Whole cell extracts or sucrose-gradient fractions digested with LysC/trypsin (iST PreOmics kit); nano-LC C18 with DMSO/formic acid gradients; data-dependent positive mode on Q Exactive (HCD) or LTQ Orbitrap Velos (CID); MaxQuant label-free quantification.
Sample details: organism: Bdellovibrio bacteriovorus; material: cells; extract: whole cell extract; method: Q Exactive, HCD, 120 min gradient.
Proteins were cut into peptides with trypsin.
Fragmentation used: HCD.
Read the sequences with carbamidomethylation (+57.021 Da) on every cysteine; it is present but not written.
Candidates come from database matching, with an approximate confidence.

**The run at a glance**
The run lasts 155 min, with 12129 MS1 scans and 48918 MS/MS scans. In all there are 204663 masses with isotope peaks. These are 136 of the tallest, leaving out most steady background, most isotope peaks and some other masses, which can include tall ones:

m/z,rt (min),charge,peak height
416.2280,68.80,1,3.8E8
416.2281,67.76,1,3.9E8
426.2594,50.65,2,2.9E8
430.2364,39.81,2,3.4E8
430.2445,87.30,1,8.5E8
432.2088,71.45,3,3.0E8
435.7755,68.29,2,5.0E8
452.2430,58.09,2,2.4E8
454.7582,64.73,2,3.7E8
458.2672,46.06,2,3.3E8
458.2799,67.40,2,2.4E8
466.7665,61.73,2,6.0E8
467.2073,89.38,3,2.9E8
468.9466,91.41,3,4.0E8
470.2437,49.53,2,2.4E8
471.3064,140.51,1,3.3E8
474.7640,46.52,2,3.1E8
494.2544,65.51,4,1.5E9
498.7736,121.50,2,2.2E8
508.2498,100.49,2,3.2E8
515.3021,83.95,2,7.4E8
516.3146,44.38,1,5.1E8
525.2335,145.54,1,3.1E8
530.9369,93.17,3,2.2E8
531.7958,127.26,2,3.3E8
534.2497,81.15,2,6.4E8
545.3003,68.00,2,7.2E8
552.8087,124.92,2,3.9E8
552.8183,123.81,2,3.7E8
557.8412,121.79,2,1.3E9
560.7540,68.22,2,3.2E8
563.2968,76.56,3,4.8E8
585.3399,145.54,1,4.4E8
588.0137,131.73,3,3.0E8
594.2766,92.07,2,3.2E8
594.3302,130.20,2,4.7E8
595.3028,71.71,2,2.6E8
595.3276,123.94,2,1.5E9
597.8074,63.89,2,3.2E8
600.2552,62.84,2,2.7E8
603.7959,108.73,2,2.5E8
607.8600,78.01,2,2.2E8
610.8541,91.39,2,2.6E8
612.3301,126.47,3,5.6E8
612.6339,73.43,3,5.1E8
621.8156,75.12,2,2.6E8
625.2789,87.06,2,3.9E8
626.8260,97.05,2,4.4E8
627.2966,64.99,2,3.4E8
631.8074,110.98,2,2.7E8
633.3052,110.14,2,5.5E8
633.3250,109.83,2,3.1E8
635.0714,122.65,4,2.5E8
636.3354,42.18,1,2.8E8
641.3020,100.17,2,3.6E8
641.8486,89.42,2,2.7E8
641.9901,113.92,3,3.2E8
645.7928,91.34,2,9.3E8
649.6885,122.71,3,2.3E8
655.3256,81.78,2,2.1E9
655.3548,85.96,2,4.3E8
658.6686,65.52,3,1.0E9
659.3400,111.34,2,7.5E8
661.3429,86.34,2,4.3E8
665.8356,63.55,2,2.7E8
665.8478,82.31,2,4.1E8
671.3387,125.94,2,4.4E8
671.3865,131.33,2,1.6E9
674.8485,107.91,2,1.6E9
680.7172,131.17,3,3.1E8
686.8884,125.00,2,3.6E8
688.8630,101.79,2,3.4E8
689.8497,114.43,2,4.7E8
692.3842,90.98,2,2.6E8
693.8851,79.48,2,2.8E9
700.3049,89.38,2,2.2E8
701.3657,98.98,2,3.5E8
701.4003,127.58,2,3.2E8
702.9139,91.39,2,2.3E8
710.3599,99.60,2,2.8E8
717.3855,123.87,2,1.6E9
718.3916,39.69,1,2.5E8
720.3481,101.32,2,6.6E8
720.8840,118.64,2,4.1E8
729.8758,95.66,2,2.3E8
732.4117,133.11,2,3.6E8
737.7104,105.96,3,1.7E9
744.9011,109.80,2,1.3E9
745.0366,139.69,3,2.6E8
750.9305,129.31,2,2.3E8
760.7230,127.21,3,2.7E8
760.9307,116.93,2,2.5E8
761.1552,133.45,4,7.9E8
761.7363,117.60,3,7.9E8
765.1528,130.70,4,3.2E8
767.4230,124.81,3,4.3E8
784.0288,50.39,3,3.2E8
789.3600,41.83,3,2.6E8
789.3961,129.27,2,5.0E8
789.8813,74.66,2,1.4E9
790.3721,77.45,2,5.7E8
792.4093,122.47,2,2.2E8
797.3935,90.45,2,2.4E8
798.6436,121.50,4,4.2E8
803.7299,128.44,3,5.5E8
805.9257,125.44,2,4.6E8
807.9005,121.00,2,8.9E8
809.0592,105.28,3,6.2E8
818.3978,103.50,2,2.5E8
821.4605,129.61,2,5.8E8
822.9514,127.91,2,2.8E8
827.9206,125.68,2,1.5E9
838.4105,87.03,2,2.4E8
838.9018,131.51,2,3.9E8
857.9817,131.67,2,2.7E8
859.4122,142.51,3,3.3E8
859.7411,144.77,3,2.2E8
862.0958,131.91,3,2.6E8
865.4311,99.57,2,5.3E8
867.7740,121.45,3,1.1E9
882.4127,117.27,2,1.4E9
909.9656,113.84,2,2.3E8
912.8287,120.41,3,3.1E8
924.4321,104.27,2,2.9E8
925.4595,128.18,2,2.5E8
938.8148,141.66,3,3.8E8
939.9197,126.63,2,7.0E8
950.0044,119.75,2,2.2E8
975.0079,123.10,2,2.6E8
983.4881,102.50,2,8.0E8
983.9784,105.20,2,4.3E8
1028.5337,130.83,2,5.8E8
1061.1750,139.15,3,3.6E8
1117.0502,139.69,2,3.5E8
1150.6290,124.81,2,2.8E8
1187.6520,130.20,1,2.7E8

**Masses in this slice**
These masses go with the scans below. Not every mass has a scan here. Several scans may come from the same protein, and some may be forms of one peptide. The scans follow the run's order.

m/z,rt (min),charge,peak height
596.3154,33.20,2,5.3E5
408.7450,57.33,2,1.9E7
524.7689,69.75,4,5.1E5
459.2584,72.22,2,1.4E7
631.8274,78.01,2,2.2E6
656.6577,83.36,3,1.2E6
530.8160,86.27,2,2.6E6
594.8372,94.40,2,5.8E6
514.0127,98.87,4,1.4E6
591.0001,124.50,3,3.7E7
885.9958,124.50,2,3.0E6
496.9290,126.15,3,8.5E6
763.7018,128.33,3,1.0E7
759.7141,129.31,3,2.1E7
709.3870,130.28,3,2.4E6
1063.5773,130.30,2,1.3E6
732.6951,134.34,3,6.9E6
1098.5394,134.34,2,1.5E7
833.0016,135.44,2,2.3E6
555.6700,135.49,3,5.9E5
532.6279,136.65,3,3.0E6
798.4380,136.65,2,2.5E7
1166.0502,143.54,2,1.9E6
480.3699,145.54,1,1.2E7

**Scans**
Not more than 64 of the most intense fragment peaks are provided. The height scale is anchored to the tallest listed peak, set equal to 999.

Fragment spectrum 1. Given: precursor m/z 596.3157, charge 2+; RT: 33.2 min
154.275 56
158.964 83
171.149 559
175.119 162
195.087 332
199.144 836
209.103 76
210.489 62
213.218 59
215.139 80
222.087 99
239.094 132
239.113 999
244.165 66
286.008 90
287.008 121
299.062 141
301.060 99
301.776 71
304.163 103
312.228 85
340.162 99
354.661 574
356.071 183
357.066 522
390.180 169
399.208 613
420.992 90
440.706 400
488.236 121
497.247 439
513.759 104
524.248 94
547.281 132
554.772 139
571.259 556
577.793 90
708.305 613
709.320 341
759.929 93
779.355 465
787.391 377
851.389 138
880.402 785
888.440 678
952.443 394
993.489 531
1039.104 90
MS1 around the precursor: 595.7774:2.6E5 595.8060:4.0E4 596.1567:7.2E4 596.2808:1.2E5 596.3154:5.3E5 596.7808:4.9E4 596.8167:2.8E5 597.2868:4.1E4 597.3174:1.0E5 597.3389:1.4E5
Top candidate: VVLTAHGDHSR, very strong
Source protein: Two-component response regulator (Bd0299, Q6MR02)
Explained peaks: 199.144 is b_2; 880.402 is y_8; 399.208 is y_3; 354.661 is y_6²⁺; 171.149 is a_2; 571.259 is y_5; 993.489 is y_9; 779.355 is y_7; 497.247 is y_9²⁺; 440.706 is y_8²⁺; 195.087 is internal HG; 390.180 is y_7²⁺; 175.119 is y_1; 488.236 is y_9-H2O²⁺; 312.228 is b_3; 215.139 is internal LT; 209.103 is internal AH

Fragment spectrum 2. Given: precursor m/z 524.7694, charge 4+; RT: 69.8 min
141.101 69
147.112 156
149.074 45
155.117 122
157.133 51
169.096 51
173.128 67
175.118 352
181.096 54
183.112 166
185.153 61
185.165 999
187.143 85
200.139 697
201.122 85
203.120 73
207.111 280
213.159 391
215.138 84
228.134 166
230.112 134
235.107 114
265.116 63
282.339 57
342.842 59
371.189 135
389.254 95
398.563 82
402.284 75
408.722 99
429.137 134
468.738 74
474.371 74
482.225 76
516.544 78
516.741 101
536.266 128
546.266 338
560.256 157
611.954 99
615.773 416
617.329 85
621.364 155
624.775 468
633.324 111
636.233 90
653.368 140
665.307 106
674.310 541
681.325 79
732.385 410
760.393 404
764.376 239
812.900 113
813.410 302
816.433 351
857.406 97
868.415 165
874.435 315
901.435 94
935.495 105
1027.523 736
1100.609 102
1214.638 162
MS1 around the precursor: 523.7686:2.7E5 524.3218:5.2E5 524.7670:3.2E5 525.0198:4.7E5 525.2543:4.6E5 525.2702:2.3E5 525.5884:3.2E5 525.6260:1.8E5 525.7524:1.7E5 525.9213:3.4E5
Top candidate: IVMQDSAHNLLNNDEVRK, very strong
Source protein: Branched-chain amino acid transport system ATP-binding protein (livF, Q6MHZ5)
Explained peaks: 185.165 is a_2; 674.310 is b_6; 760.393 is y_6; 213.159 is b_2; 546.266 is b_10-H2O²⁺; 874.435 is y_7; 868.415 is y_15-NH3²⁺; 1214.638 is y_10; 147.112 is y_1; 812.900 is y_14²⁺; 1100.609 is y_9; 857.406 is y_7-NH3; 402.284 is y_3

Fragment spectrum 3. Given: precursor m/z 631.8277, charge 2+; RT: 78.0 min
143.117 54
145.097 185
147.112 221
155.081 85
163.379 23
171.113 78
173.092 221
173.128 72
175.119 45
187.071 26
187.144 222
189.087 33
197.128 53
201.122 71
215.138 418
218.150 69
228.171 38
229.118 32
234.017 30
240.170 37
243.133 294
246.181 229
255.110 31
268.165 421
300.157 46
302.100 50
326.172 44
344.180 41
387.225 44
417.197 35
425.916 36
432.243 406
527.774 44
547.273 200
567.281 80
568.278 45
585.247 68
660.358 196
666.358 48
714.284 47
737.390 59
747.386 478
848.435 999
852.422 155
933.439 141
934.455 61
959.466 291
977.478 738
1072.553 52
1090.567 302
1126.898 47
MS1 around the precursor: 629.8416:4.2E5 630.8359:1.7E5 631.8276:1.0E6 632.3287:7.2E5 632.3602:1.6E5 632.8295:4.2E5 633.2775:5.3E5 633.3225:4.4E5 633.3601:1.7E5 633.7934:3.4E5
Top candidate: ATLETSLDGEVK, very strong
Source protein: FecR protein domain-containing protein (Bd1740, Q6MM97)
Explained peaks: 848.435 is y_8; 977.478 is y_9; 747.386 is y_7; 268.165 is b_3-H2O; 215.138 is internal TL; 432.243 is y_4; 1090.567 is y_10; 243.133 is internal LE; 959.466 is y_9-H2O; 246.181 is y_2; 187.144 is internal TL-CO; 147.112 is y_1; 173.092 is b_2; 547.273 is y_5; 660.358 is y_6; 145.097 is a_2; 155.081 is b_2-H2O; 173.128 is internal SL-CO; 201.122 is internal SL; 197.128 is internal TL-H2O; 1072.553 is y_10-H2O; 302.100 is internal DGE; 326.172 is internal TLE-H2O; 344.180 is internal TLE; 228.171 is y_2-H2O; 417.197 is internal TSLD; 189.087 is internal TS; 229.118 is internal LD; 187.071 is internal GE

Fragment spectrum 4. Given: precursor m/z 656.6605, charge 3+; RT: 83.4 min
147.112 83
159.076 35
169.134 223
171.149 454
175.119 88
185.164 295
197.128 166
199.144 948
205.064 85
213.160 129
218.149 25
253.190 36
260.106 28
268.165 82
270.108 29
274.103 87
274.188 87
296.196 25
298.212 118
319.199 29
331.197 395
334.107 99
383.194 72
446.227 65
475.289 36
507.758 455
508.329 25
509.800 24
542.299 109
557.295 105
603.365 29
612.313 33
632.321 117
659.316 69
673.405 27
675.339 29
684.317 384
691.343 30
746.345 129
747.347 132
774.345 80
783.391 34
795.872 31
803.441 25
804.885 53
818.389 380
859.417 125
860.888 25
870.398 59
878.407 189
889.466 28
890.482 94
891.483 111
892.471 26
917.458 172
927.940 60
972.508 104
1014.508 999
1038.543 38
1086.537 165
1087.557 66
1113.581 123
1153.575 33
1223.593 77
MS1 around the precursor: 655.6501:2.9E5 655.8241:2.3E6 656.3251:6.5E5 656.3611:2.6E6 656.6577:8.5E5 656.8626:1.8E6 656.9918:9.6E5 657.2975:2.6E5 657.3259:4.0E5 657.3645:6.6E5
Compared with scan 2, this peptide measures about 128.09 Da lighter. Recurring here: scan 2's b_2. Shifted by that mass: scan 2's y_3 to 274.188 (y_2 here), y_7 to 746.345 (y_6 here), y_9 to 972.508 (y_8 here), y_10 to 1086.537 (y_9 here).
Top candidate: IVMQDSAHNLLNNDEVR, very strong
Source protein: Branched-chain amino acid transport system ATP-binding protein (livF, Q6MHZ5)
Explained peaks: 185.164 is a_2; 878.407 is y_15²⁺; 1086.537 is y_9; 213.160 is b_2; 746.345 is y_6; 859.417 is y_7; 972.508 is y_8; 175.119 is y_1; 274.188 is y_2; 1223.593 is y_10; 927.940 is y_16²⁺; 612.313 is y_10²⁺; 691.343 is y_12²⁺
Probably co-isolated: VVVPVADSVDPSK/2 at m/z 656.36, with 147.112 is y_1; 199.144 is b_2; 298.212 is b_3; 331.197 is y_3; 632.321 is y_6; 747.347 is y_7; 818.389 is y_8; 917.458 is y_9; 1014.508 is y_10; 1113.581 is y_11

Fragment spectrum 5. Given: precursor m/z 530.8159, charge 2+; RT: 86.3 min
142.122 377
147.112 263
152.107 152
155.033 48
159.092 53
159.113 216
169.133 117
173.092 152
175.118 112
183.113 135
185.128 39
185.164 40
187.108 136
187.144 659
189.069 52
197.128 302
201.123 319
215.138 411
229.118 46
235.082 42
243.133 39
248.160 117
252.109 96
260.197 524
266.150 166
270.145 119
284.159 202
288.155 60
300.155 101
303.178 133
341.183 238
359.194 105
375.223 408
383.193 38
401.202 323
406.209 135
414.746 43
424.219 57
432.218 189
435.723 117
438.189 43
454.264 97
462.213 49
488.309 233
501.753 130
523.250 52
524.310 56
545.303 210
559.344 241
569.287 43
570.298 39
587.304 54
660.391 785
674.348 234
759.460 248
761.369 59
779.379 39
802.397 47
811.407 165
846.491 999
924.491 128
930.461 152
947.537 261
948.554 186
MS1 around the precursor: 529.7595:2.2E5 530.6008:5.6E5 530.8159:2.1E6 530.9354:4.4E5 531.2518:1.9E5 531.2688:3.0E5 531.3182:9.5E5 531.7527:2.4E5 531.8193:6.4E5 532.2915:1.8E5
Top candidate: LTSVTAIDLK, very strong
Source protein: FecR protein domain-containing protein (Bd1740, Q6MM97)
Explained peaks: 846.491 is y_8; 660.391 is y_6; 187.144 is a_2; 260.197 is y_2; 215.138 is b_2; 375.223 is y_3; 401.202 is internal TAID; 201.123 is internal VT; 197.128 is b_2-H2O; 147.112 is y_1; 947.537 is y_9; 759.460 is y_7; 559.344 is y_5; 488.309 is y_4; 159.113 is internal SV-CO; 284.159 is b_3-H2O; 173.092 is internal TA; 187.108 is internal SV; 183.113 is internal VT-H2O; 270.145 is internal TSV-H2O; 359.194 is internal SVTA; 300.155 is internal AID; 288.155 is internal TSV; 414.746 is y_8-H2O²⁺; 185.128 is internal AI
Probably co-isolated: EVNHWLHELEAGR/3 at m/z 530.60, with 175.118 is y_1; 229.118 is b_2; 303.178 is y_3; 432.218 is y_4; 545.303 is y_5; 674.348 is y_6; 779.379 is b_6; 811.407 is y_7; 924.491 is y_8

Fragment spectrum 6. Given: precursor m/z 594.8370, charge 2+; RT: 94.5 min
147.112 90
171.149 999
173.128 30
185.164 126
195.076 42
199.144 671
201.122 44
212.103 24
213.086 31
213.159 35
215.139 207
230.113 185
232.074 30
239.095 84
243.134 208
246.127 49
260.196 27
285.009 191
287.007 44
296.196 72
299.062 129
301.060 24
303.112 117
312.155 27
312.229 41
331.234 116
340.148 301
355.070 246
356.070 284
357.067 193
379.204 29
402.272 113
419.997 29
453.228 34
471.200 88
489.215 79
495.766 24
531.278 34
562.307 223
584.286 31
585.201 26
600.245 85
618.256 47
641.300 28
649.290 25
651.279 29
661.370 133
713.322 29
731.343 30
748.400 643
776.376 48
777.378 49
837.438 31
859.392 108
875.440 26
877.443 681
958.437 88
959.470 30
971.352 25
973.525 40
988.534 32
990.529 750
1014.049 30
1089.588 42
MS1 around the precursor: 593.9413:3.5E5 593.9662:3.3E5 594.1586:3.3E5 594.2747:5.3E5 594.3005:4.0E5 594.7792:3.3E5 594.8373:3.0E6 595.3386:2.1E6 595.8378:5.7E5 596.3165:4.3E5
Top candidate: VVIESVCAALK, very strong
Source protein: Two-component response regulator (Bd0299, Q6MR02)
Explained peaks: 171.149 is a_2; 990.529 is y_9; 877.443 is y_8; 199.144 is b_2; 748.400 is y_7; 562.307 is y_5; 243.134 is internal IE; 215.139 is internal IE-CO; 661.370 is y_6; 185.164 is internal VI-CO; 303.112 is internal CAA; 331.234 is y_3; 402.272 is y_4; 147.112 is y_1; 1089.588 is y_10; 312.229 is b_3; 213.159 is internal VI; 232.074 is internal CA; 260.196 is y_2; 495.766 is y_9²⁺

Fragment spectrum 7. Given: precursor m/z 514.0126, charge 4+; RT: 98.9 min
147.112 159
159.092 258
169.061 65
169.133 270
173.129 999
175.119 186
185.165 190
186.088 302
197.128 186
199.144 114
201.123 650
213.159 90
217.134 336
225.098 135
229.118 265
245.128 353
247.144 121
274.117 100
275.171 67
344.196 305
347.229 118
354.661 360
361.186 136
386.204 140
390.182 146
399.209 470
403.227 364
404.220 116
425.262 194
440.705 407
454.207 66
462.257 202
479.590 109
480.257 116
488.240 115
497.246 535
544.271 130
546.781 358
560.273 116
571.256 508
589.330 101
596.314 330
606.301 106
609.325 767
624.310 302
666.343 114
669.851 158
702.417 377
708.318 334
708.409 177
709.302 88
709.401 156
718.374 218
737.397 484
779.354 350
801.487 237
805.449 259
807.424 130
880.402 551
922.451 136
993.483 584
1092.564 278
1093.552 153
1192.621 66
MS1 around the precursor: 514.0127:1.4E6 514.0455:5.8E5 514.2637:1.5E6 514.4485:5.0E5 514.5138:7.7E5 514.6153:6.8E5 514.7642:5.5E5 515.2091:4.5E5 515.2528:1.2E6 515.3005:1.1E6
Compared with scan 1, this peptide measures about 861.40 Da heavier. Recurring here: scan 1's y_5, y_6²⁺, y_7, y_7²⁺, y_8, y_8²⁺, y_9 and y_9²⁺.
Top candidate: SLGQMTPFVVLTAHGDHSR, very strong
Source protein: Two-component response regulator (Bd0299, Q6MR02)
Explained peaks: 173.129 is a_2; 201.123 is b_2; 993.483 is y_9; 880.402 is y_8; 497.246 is y_9²⁺; 571.256 is y_5; 399.209 is y_3; 440.705 is y_8²⁺; 354.661 is y_6²⁺; 546.781 is y_10²⁺; 245.128 is y_2-NH3; 779.354 is y_7; 708.318 is y_6; 596.314 is y_11²⁺; 344.196 is internal PFV; 186.088 is internal GQ; 1092.564 is y_10; 718.374 is y_13²⁺; 185.165 is internal VL-CO; 175.119 is y_1; 669.851 is y_12²⁺; 390.182 is y_7²⁺; 386.204 is b_4; 225.098 is internal HS; 247.144 is internal FV; 488.240 is y_9-H2O²⁺; 199.144 is internal VV; 213.159 is internal VL

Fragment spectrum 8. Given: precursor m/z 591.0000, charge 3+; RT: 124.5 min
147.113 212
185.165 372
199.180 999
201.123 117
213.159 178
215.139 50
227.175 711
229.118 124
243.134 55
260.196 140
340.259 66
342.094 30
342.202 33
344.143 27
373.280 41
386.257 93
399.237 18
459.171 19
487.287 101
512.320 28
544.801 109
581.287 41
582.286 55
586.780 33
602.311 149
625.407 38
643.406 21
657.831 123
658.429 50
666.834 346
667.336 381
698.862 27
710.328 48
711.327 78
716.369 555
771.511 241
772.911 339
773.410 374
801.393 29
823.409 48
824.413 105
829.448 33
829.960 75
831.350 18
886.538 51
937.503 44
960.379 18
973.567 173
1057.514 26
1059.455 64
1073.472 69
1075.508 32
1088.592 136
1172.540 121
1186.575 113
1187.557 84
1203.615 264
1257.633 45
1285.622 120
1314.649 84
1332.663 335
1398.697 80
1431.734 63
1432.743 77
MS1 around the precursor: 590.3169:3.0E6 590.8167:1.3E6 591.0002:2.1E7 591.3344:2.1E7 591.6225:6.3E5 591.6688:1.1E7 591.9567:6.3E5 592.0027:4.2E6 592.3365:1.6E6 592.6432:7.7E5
Top candidate: LLIVEDDSDIRELLK, very strong
Source protein: Two-component response regulator (Bd0299, Q6MR02)
Explained peaks: 199.180 is a_2; 227.175 is b_2; 716.369 is y_12²⁺; 667.336 is y_11²⁺ iso1; 773.410 is y_13²⁺ iso1; 185.165 is internal IV-CO; 666.834 is y_11²⁺; 772.911 is y_13²⁺; 1332.663 is y_11; 1203.615 is y_10; 771.511 is y_6; 147.113 is y_1; 213.159 is internal IV; 973.567 is y_8; 602.311 is y_10²⁺; 260.196 is y_2; 1088.592 is y_9; 229.118 is internal VE; 657.831 is y_11-H2O²⁺; 201.123 is internal VE-CO; 544.801 is y_9²⁺; 487.287 is y_8²⁺; 386.257 is y_6²⁺; 1314.649 is y_11-H2O; 1398.697 is b_12; 1432.743 is y_12 iso1; 340.259 is b_3; 1431.734 is y_12; 243.134 is internal EL; 886.538 is y_7; 658.429 is y_5; 215.139 is internal EL-CO; 373.280 is y_3; 829.448 is y_14²⁺; 342.202 is internal IVE; 512.320 is internal IREL; 344.143 is internal VED; 459.171 is internal VEDD; 399.237 is internal IRE

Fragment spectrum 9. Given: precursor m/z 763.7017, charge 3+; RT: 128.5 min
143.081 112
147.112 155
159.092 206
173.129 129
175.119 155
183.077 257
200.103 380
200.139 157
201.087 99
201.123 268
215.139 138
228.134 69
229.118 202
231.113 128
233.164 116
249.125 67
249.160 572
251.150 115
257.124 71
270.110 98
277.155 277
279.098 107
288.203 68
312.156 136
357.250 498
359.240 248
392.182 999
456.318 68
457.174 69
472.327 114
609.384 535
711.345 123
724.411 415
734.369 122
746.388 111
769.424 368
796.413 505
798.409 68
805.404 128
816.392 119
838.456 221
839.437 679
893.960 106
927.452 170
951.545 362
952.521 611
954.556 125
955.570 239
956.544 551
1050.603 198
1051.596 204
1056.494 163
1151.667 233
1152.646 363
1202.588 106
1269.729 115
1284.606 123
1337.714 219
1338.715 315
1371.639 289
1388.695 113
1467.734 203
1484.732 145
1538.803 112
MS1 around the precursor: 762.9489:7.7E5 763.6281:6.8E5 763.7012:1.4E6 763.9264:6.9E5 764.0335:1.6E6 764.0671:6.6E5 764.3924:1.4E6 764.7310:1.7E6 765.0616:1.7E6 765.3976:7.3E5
Top candidate: AQEFDTILSDIEMPHMNGLK, strong
Source protein: Two-component response regulator (Bd0299, Q6MR02)
Explained peaks: 796.413 is y_7; 200.103 is b_2; 1371.639 is y_12; 183.077 is b_2-NH3; 927.452 is y_8; 1056.494 is y_9; 147.112 is y_1; 1484.732 is y_13; 1284.606 is y_11

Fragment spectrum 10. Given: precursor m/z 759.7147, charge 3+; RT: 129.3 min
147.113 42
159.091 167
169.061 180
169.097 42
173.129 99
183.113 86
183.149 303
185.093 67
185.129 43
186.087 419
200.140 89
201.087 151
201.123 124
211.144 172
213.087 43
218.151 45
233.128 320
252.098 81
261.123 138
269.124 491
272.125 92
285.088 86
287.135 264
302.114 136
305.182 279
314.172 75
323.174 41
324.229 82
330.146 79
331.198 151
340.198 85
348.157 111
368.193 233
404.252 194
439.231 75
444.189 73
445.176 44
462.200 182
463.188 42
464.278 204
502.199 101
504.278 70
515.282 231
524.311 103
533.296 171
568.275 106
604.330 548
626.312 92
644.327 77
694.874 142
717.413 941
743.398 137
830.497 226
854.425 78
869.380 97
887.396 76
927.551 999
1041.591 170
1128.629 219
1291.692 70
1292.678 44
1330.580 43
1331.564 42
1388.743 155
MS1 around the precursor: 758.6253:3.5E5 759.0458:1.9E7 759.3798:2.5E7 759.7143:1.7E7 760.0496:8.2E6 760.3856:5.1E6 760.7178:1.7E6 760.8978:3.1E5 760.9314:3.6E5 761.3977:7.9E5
Top candidate: no peptide assigned

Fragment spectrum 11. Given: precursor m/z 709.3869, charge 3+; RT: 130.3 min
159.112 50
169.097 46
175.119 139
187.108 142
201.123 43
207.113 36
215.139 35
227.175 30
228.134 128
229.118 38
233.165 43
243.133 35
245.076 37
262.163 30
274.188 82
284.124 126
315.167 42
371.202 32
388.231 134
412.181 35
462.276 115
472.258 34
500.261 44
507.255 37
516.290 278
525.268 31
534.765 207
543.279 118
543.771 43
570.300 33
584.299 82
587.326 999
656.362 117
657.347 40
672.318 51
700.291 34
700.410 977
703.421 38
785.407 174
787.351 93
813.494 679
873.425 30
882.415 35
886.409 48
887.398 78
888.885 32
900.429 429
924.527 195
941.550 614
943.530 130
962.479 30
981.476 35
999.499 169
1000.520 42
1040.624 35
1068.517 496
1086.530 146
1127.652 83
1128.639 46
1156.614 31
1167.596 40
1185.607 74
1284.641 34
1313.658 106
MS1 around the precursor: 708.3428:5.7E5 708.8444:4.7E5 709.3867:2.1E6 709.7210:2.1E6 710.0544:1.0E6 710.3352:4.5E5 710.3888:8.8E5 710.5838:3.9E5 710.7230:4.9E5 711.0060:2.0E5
Top candidate: LPSGSTLEDVSVQLLAQNVR, very strong
Source protein: Uncharacterized protein (Bd2455, Q6MKE3)
Explained peaks: 587.326 is y_5; 700.410 is y_6; 813.494 is y_7; 941.550 is y_8; 1068.517 is b_11-H2O; 900.429 is b_9; 516.290 is y_4; 924.527 is y_8-NH3; 785.407 is b_8; 999.499 is b_10; 1086.530 is b_11; 187.108 is internal VS; 175.119 is y_1; 388.231 is y_3; 228.134 is internal VQ; 543.279 is b_6; 656.362 is b_7; 1313.658 is b_13; 1127.652 is y_10; 274.188 is y_2; 1185.607 is b_12; 159.112 is internal VS-CO; 169.097 is internal VS-H2O; 315.167 is internal SVQ; 1167.596 is b_12-H2O; 245.076 is internal ED; 882.415 is b_9-H2O; 243.133 is internal LE; 215.139 is internal TL; 1040.624 is y_9; 570.300 is y_5-NH3; 371.202 is y_3-NH3; 525.268 is b_6-H2O; 227.175 is internal LL

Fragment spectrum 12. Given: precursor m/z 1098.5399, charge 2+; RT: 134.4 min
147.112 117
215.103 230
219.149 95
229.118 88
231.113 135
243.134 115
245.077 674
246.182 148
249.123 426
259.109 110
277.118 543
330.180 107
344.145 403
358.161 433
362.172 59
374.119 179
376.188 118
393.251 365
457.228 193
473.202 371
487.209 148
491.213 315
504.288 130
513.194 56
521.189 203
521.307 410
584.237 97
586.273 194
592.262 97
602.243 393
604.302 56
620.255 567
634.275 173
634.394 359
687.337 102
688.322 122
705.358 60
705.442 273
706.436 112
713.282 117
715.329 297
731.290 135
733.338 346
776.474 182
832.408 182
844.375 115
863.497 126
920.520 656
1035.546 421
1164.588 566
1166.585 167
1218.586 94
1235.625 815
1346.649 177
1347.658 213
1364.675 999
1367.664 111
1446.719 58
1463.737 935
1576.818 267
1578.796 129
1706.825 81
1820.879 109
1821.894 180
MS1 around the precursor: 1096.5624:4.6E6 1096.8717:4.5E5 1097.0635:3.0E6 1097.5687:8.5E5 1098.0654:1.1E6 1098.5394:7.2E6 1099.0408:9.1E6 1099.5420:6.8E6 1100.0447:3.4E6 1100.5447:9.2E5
Top candidate: EFVDEIVEAEDGSAALQFVK, very strong
Source protein: Two-component response regulator (Bd0299, Q6MR02)
Explained peaks: 1364.675 is y_13; 1463.737 is y_14; 1235.625 is y_12; 245.077 is internal DE; 920.520 is y_9; 620.255 is b_5; 1164.588 is y_11; 277.118 is b_2; 358.161 is internal DEI; 249.123 is a_2; 1035.546 is y_10; 521.307 is y_4; 344.145 is internal VDE; 602.243 is b_5-H2O; 473.202 is b_4-H2O; 393.251 is y_3; 634.394 is y_5; 733.338 is b_6; 491.213 is b_4; 715.329 is b_6-H2O; 1576.818 is y_15; 215.103 is internal VD; 1347.658 is y_13-H2O iso1; 457.228 is internal VDEI; 832.408 is b_7; 776.474 is y_7; 1821.894 is y_17 iso1; 1346.649 is y_13-H2O; 246.182 is y_2; 504.288 is y_4-NH3; 863.497 is y_8; 376.188 is b_3; 147.112 is y_1; 243.134 is internal EI; 259.109 is b_2-H2O; 1820.879 is y_17; 592.262 is a_5; 1218.586 is y_12-NH3; 229.118 is internal VE; 362.172 is internal FVD; 1446.719 is y_14-NH3

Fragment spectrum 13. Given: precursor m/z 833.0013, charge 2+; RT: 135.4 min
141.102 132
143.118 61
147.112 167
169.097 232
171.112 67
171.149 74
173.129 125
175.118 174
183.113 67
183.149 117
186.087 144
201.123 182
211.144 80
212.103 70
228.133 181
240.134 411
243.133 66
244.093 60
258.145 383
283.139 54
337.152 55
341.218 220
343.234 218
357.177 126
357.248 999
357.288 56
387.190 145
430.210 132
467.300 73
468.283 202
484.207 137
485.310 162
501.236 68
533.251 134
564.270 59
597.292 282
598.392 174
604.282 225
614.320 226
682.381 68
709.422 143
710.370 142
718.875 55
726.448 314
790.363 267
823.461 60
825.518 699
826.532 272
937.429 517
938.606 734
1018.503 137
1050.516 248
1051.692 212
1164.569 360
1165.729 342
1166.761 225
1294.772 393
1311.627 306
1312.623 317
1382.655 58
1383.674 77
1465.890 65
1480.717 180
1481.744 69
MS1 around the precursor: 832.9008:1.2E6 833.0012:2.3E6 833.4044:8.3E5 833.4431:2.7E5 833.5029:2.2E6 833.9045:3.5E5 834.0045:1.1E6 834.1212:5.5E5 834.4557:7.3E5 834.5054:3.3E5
Top candidate: ISGLENLLVQLQPLK, very strong
Source protein: Uncharacterized protein (Bd2455, Q6MKE3)
Explained peaks: 357.248 is y_3; 938.606 is y_8; 825.518 is y_7; 240.134 is b_3-H2O; 1294.772 is y_11; 258.145 is b_3; 1165.729 is y_10; 726.448 is y_6; 597.292 is b_6-NH3; 614.320 is b_6; 341.218 is internal NLL; 1051.692 is y_9; 468.283 is y_4-NH3; 201.123 is b_2; 228.133 is internal NL; 598.392 is y_5; 147.112 is y_1; 485.310 is y_4; 387.190 is internal SGLE; 709.422 is y_6-NH3; 710.370 is b_7-NH3; 357.177 is internal LEN; 173.129 is a_2; 183.149 is internal PL-CO; 211.144 is internal PL; 467.300 is y_4-H2O; 183.113 is b_2-H2O; 171.112 is internal GL; 243.133 is internal LE; 143.118 is internal GL-CO; 244.093 is internal EN; 823.461 is b_8-NH3

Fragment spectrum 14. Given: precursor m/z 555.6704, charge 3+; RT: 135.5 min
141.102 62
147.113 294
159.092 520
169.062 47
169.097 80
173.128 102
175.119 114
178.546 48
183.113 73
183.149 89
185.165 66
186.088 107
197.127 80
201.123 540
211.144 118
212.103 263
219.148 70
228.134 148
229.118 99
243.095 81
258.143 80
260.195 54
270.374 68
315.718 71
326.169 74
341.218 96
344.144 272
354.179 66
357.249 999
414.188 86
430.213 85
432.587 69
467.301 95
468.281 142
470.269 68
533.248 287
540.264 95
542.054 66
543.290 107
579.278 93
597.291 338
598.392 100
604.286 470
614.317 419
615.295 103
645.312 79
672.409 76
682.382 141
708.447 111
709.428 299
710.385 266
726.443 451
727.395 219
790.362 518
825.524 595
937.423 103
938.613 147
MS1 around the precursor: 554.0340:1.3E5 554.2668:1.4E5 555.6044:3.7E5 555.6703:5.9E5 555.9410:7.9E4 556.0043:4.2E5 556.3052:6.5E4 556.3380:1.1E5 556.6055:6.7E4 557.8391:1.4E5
Same neutral mass as scan 13, at another charge and at about the same time. The peaks in common include that scan's b_3, b_6, y_1, y_3, y_5, y_6, y_7 and y_8.
Top candidate: ISGLENLLVQLQPLK, very strong
Source protein: Uncharacterized protein (Bd2455, Q6MKE3)
Explained peaks: 357.249 is y_3; 825.524 is y_7; 201.123 is b_2; 726.443 is y_6; 614.317 is b_6; 597.291 is b_6-NH3; 709.428 is y_6-NH3; 147.113 is y_1; 710.385 is b_7-NH3; 727.395 is b_7; 228.134 is internal NL; 938.613 is y_8; 468.281 is y_4-NH3; 211.144 is internal PL; 173.128 is a_2; 598.392 is y_5; 341.218 is internal NLL; 183.149 is internal PL-CO; 258.143 is b_3; 183.113 is b_2-H2O; 260.195 is y_2

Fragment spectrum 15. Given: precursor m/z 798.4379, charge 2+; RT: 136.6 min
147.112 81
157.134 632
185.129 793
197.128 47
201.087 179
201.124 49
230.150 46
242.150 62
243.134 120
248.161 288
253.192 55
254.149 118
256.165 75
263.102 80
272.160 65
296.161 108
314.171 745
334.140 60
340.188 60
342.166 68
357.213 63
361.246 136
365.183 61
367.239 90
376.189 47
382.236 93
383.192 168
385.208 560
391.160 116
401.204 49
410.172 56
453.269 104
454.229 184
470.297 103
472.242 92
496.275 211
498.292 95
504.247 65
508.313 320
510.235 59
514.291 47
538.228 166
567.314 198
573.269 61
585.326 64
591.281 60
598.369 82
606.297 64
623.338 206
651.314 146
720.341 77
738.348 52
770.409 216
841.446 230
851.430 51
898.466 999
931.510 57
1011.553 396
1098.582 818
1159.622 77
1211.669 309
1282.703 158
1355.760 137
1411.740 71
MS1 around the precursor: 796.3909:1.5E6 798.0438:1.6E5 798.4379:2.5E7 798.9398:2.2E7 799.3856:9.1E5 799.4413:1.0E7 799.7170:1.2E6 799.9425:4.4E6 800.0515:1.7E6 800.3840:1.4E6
Top candidate: ALEALSLGAFDFITK, very strong
Source protein: Two-component response regulator (Bd0299, Q6MR02)
Explained peaks: 898.466 is y_8; 1098.582 is y_10; 185.129 is b_2; 314.171 is b_3; 157.134 is a_2; 385.208 is b_4; 1011.553 is y_9; 508.313 is y_4; 1211.669 is y_11; 248.161 is y_2; 841.446 is y_7; 770.409 is y_6; 623.338 is y_5; 567.314 is b_6-H2O; 201.087 is internal EA; 1282.703 is y_12; 361.246 is y_3; 243.134 is internal LE; 254.149 is internal ALS-H2O; 391.160 is internal GAFD; 296.161 is b_3-H2O; 470.297 is a_5; 498.292 is b_5; 147.112 is y_1; 263.102 is internal FD; 1411.740 is y_13; 272.160 is internal ALS; 585.326 is b_6; 357.213 is a_4; 242.150 is internal LGA; 334.140 is internal AFD; 410.172 is internal FDF; 401.204 is internal EALS; 201.124 is internal LS; 376.189 is internal DFI; 230.150 is y_2-H2O

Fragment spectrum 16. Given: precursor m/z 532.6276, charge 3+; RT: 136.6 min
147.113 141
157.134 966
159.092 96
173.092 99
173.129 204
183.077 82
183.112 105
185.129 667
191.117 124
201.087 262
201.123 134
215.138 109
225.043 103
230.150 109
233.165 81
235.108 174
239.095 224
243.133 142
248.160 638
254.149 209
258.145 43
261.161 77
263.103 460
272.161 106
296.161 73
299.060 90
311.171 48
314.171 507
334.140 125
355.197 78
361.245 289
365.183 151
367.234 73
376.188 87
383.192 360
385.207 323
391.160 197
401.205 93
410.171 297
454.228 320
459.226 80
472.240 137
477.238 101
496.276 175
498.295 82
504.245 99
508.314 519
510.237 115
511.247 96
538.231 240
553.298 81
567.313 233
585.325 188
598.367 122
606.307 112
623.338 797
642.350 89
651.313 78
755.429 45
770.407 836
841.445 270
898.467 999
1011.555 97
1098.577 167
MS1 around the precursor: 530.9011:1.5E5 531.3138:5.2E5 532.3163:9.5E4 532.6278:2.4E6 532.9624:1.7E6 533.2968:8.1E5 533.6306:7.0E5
Same neutral mass as scan 15, in a different charge state and at about the same time. Recurring here: scan 15's y_3, y_4, y_5, y_6, y_7, y_8, y_9 and y_10.
Top candidate: ALEALSLGAFDFITK, very strong
Source protein: Two-component response regulator (Bd0299, Q6MR02)
Explained peaks: 898.467 is y_8; 157.134 is a_2; 770.407 is y_6; 623.338 is y_5; 185.129 is b_2; 248.160 is y_2; 508.314 is y_4; 314.171 is b_3; 263.103 is internal FD; 385.207 is b_4; 410.171 is internal FDF; 361.245 is y_3; 841.445 is y_7; 201.087 is internal EA; 567.313 is b_6-H2O; 254.149 is internal ALS-H2O; 173.129 is internal LS-CO; 391.160 is internal GAFD; 585.325 is b_6; 235.108 is internal FD-CO; 1098.577 is y_10; 243.133 is internal LE; 147.113 is y_1; 201.123 is internal LS; 334.140 is internal AFD; 606.307 is y_5-NH3; 230.150 is y_2-H2O; 215.138 is internal IT; 272.161 is internal ALS; 183.112 is internal LS-H2O; 477.238 is internal DFIT; 173.092 is internal EA-CO; 1011.555 is y_9; 401.205 is internal EALS; 376.188 is internal DFI; 498.295 is b_5; 183.077 is internal EA-H2O; 233.165 is internal FI-CO; 261.161 is internal FI; 296.161 is b_3-H2O; 755.429 is b_8; 258.145 is internal SLG

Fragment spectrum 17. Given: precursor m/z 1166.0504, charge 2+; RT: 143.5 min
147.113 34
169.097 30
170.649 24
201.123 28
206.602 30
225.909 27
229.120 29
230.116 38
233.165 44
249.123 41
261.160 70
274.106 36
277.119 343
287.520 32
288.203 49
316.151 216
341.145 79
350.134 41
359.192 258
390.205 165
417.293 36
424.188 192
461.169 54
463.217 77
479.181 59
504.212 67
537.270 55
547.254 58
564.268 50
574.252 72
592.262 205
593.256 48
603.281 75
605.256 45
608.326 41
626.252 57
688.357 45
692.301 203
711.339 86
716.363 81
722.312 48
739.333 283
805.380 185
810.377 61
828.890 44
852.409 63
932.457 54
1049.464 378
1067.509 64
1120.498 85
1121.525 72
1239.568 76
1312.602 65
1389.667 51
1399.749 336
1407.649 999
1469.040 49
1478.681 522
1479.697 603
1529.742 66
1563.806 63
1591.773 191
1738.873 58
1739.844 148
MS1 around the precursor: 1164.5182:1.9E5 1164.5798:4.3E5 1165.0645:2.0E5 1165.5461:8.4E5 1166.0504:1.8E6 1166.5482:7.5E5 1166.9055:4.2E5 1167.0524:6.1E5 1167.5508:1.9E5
Top candidate: SDIFEFIAPAGDYVLSMDPDK at M+1, very strong
Source protein: FecR protein domain-containing protein (Bd1740, Q6MM97)
Explained peaks: 1407.649 is y_13; 1479.697 is y_14 iso1; 1478.681 is y_14; 277.119 is internal FE; 739.333 is b_6; 359.192 is y_3; 316.151 is b_3; 592.262 is b_5; 692.301 is y_6; 424.188 is internal FEF; 1591.773 is y_15; 805.380 is y_7; 390.205 is internal IFE; 711.339 is a_6; 341.145 is internal PAGD; 463.217 is b_4; 1239.568 is y_11; 603.281 is internal PAGDYV; 574.252 is b_5-H2O; 261.160 is internal IF; 504.212 is internal PAGDY; 1067.509 is y_9; 852.409 is b_7; 537.270 is internal IFEF; 564.268 is a_5; 605.256 is y_5; 233.165 is internal IF-CO; 249.123 is internal FE-CO; 147.113 is y_1; 169.097 is internal AP; 229.120 is internal DI; 201.123 is internal LS

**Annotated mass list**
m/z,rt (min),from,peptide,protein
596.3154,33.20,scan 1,VVLTAHGDHSR,Two-component response regulator (Q6MR02)
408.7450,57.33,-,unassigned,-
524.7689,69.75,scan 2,IVMQDSAHNLLNNDEVRK,livF
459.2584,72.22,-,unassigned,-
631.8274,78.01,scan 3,ATLETSLDGEVK,FecR protein domain-containing protein (Q6MM97)
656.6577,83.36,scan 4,IVMQDSAHNLLNNDEVR,livF
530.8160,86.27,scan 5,LTSVTAIDLK,FecR protein domain-containing protein (Q6MM97)
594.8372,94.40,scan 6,VVIESVCAALK,Two-component response regulator (Q6MR02)
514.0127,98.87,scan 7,SLGQMTPFVVLTAHGDHSR,Two-component response regulator (Q6MR02)
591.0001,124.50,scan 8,LLIVEDDSDIRELLK,Two-component response regulator (Q6MR02)
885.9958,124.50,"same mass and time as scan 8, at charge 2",LLIVEDDSDIRELLK,Two-component response regulator (Q6MR02)
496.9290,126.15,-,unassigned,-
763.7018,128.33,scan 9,AQEFDTILSDIEMPHMNGLK,Two-component response regulator (Q6MR02)
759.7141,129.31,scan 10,unassigned,-
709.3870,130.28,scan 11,LPSGSTLEDVSVQLLAQNVR,Uncharacterized protein (Q6MKE3)
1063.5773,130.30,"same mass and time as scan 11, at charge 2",LPSGSTLEDVSVQLLAQNVR,Uncharacterized protein (Q6MKE3)
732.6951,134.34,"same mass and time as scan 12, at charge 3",EFVDEIVEAEDGSAALQFVK,Two-component response regulator (Q6MR02)
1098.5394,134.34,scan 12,EFVDEIVEAEDGSAALQFVK,Two-component response regulator (Q6MR02)
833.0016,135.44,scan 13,ISGLENLLVQLQPLK,Uncharacterized protein (Q6MKE3)
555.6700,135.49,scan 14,ISGLENLLVQLQPLK,Uncharacterized protein (Q6MKE3)
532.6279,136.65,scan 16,ALEALSLGAFDFITK,Two-component response regulator (Q6MR02)
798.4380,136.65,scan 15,ALEALSLGAFDFITK,Two-component response regulator (Q6MR02)
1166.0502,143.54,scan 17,SDIFEFIAPAGDYVLSMDPDK at M+1,FecR protein domain-containing protein (Q6MM97)
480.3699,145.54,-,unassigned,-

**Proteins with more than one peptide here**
- Scans 1, 6, 7, 8, 9, 12, 15 and 16: 7 peptides of Two-component response regulator (Bd0299, Q6MR02). These scans cover residues 11-25, 30-69, 76-109 and 115-125 of its 167 residues.
- Scans 2 and 4: 2 peptides of Branched-chain amino acid transport system ATP-binding protein (livF, Q6MHZ5). These scans cover residues 215-232 of its 237 residues.
- Scans 3, 5 and 17: 3 peptides of FecR protein domain-containing protein (Bd1740, Q6MM97). These scans cover residues 44-55, 112-132 and 190-199 of its 307 residues.
- Scans 11, 13 and 14: 2 peptides of Uncharacterized protein (Bd2455, Q6MKE3). These scans cover residues 174-188 and 192-211 of its 214 residues.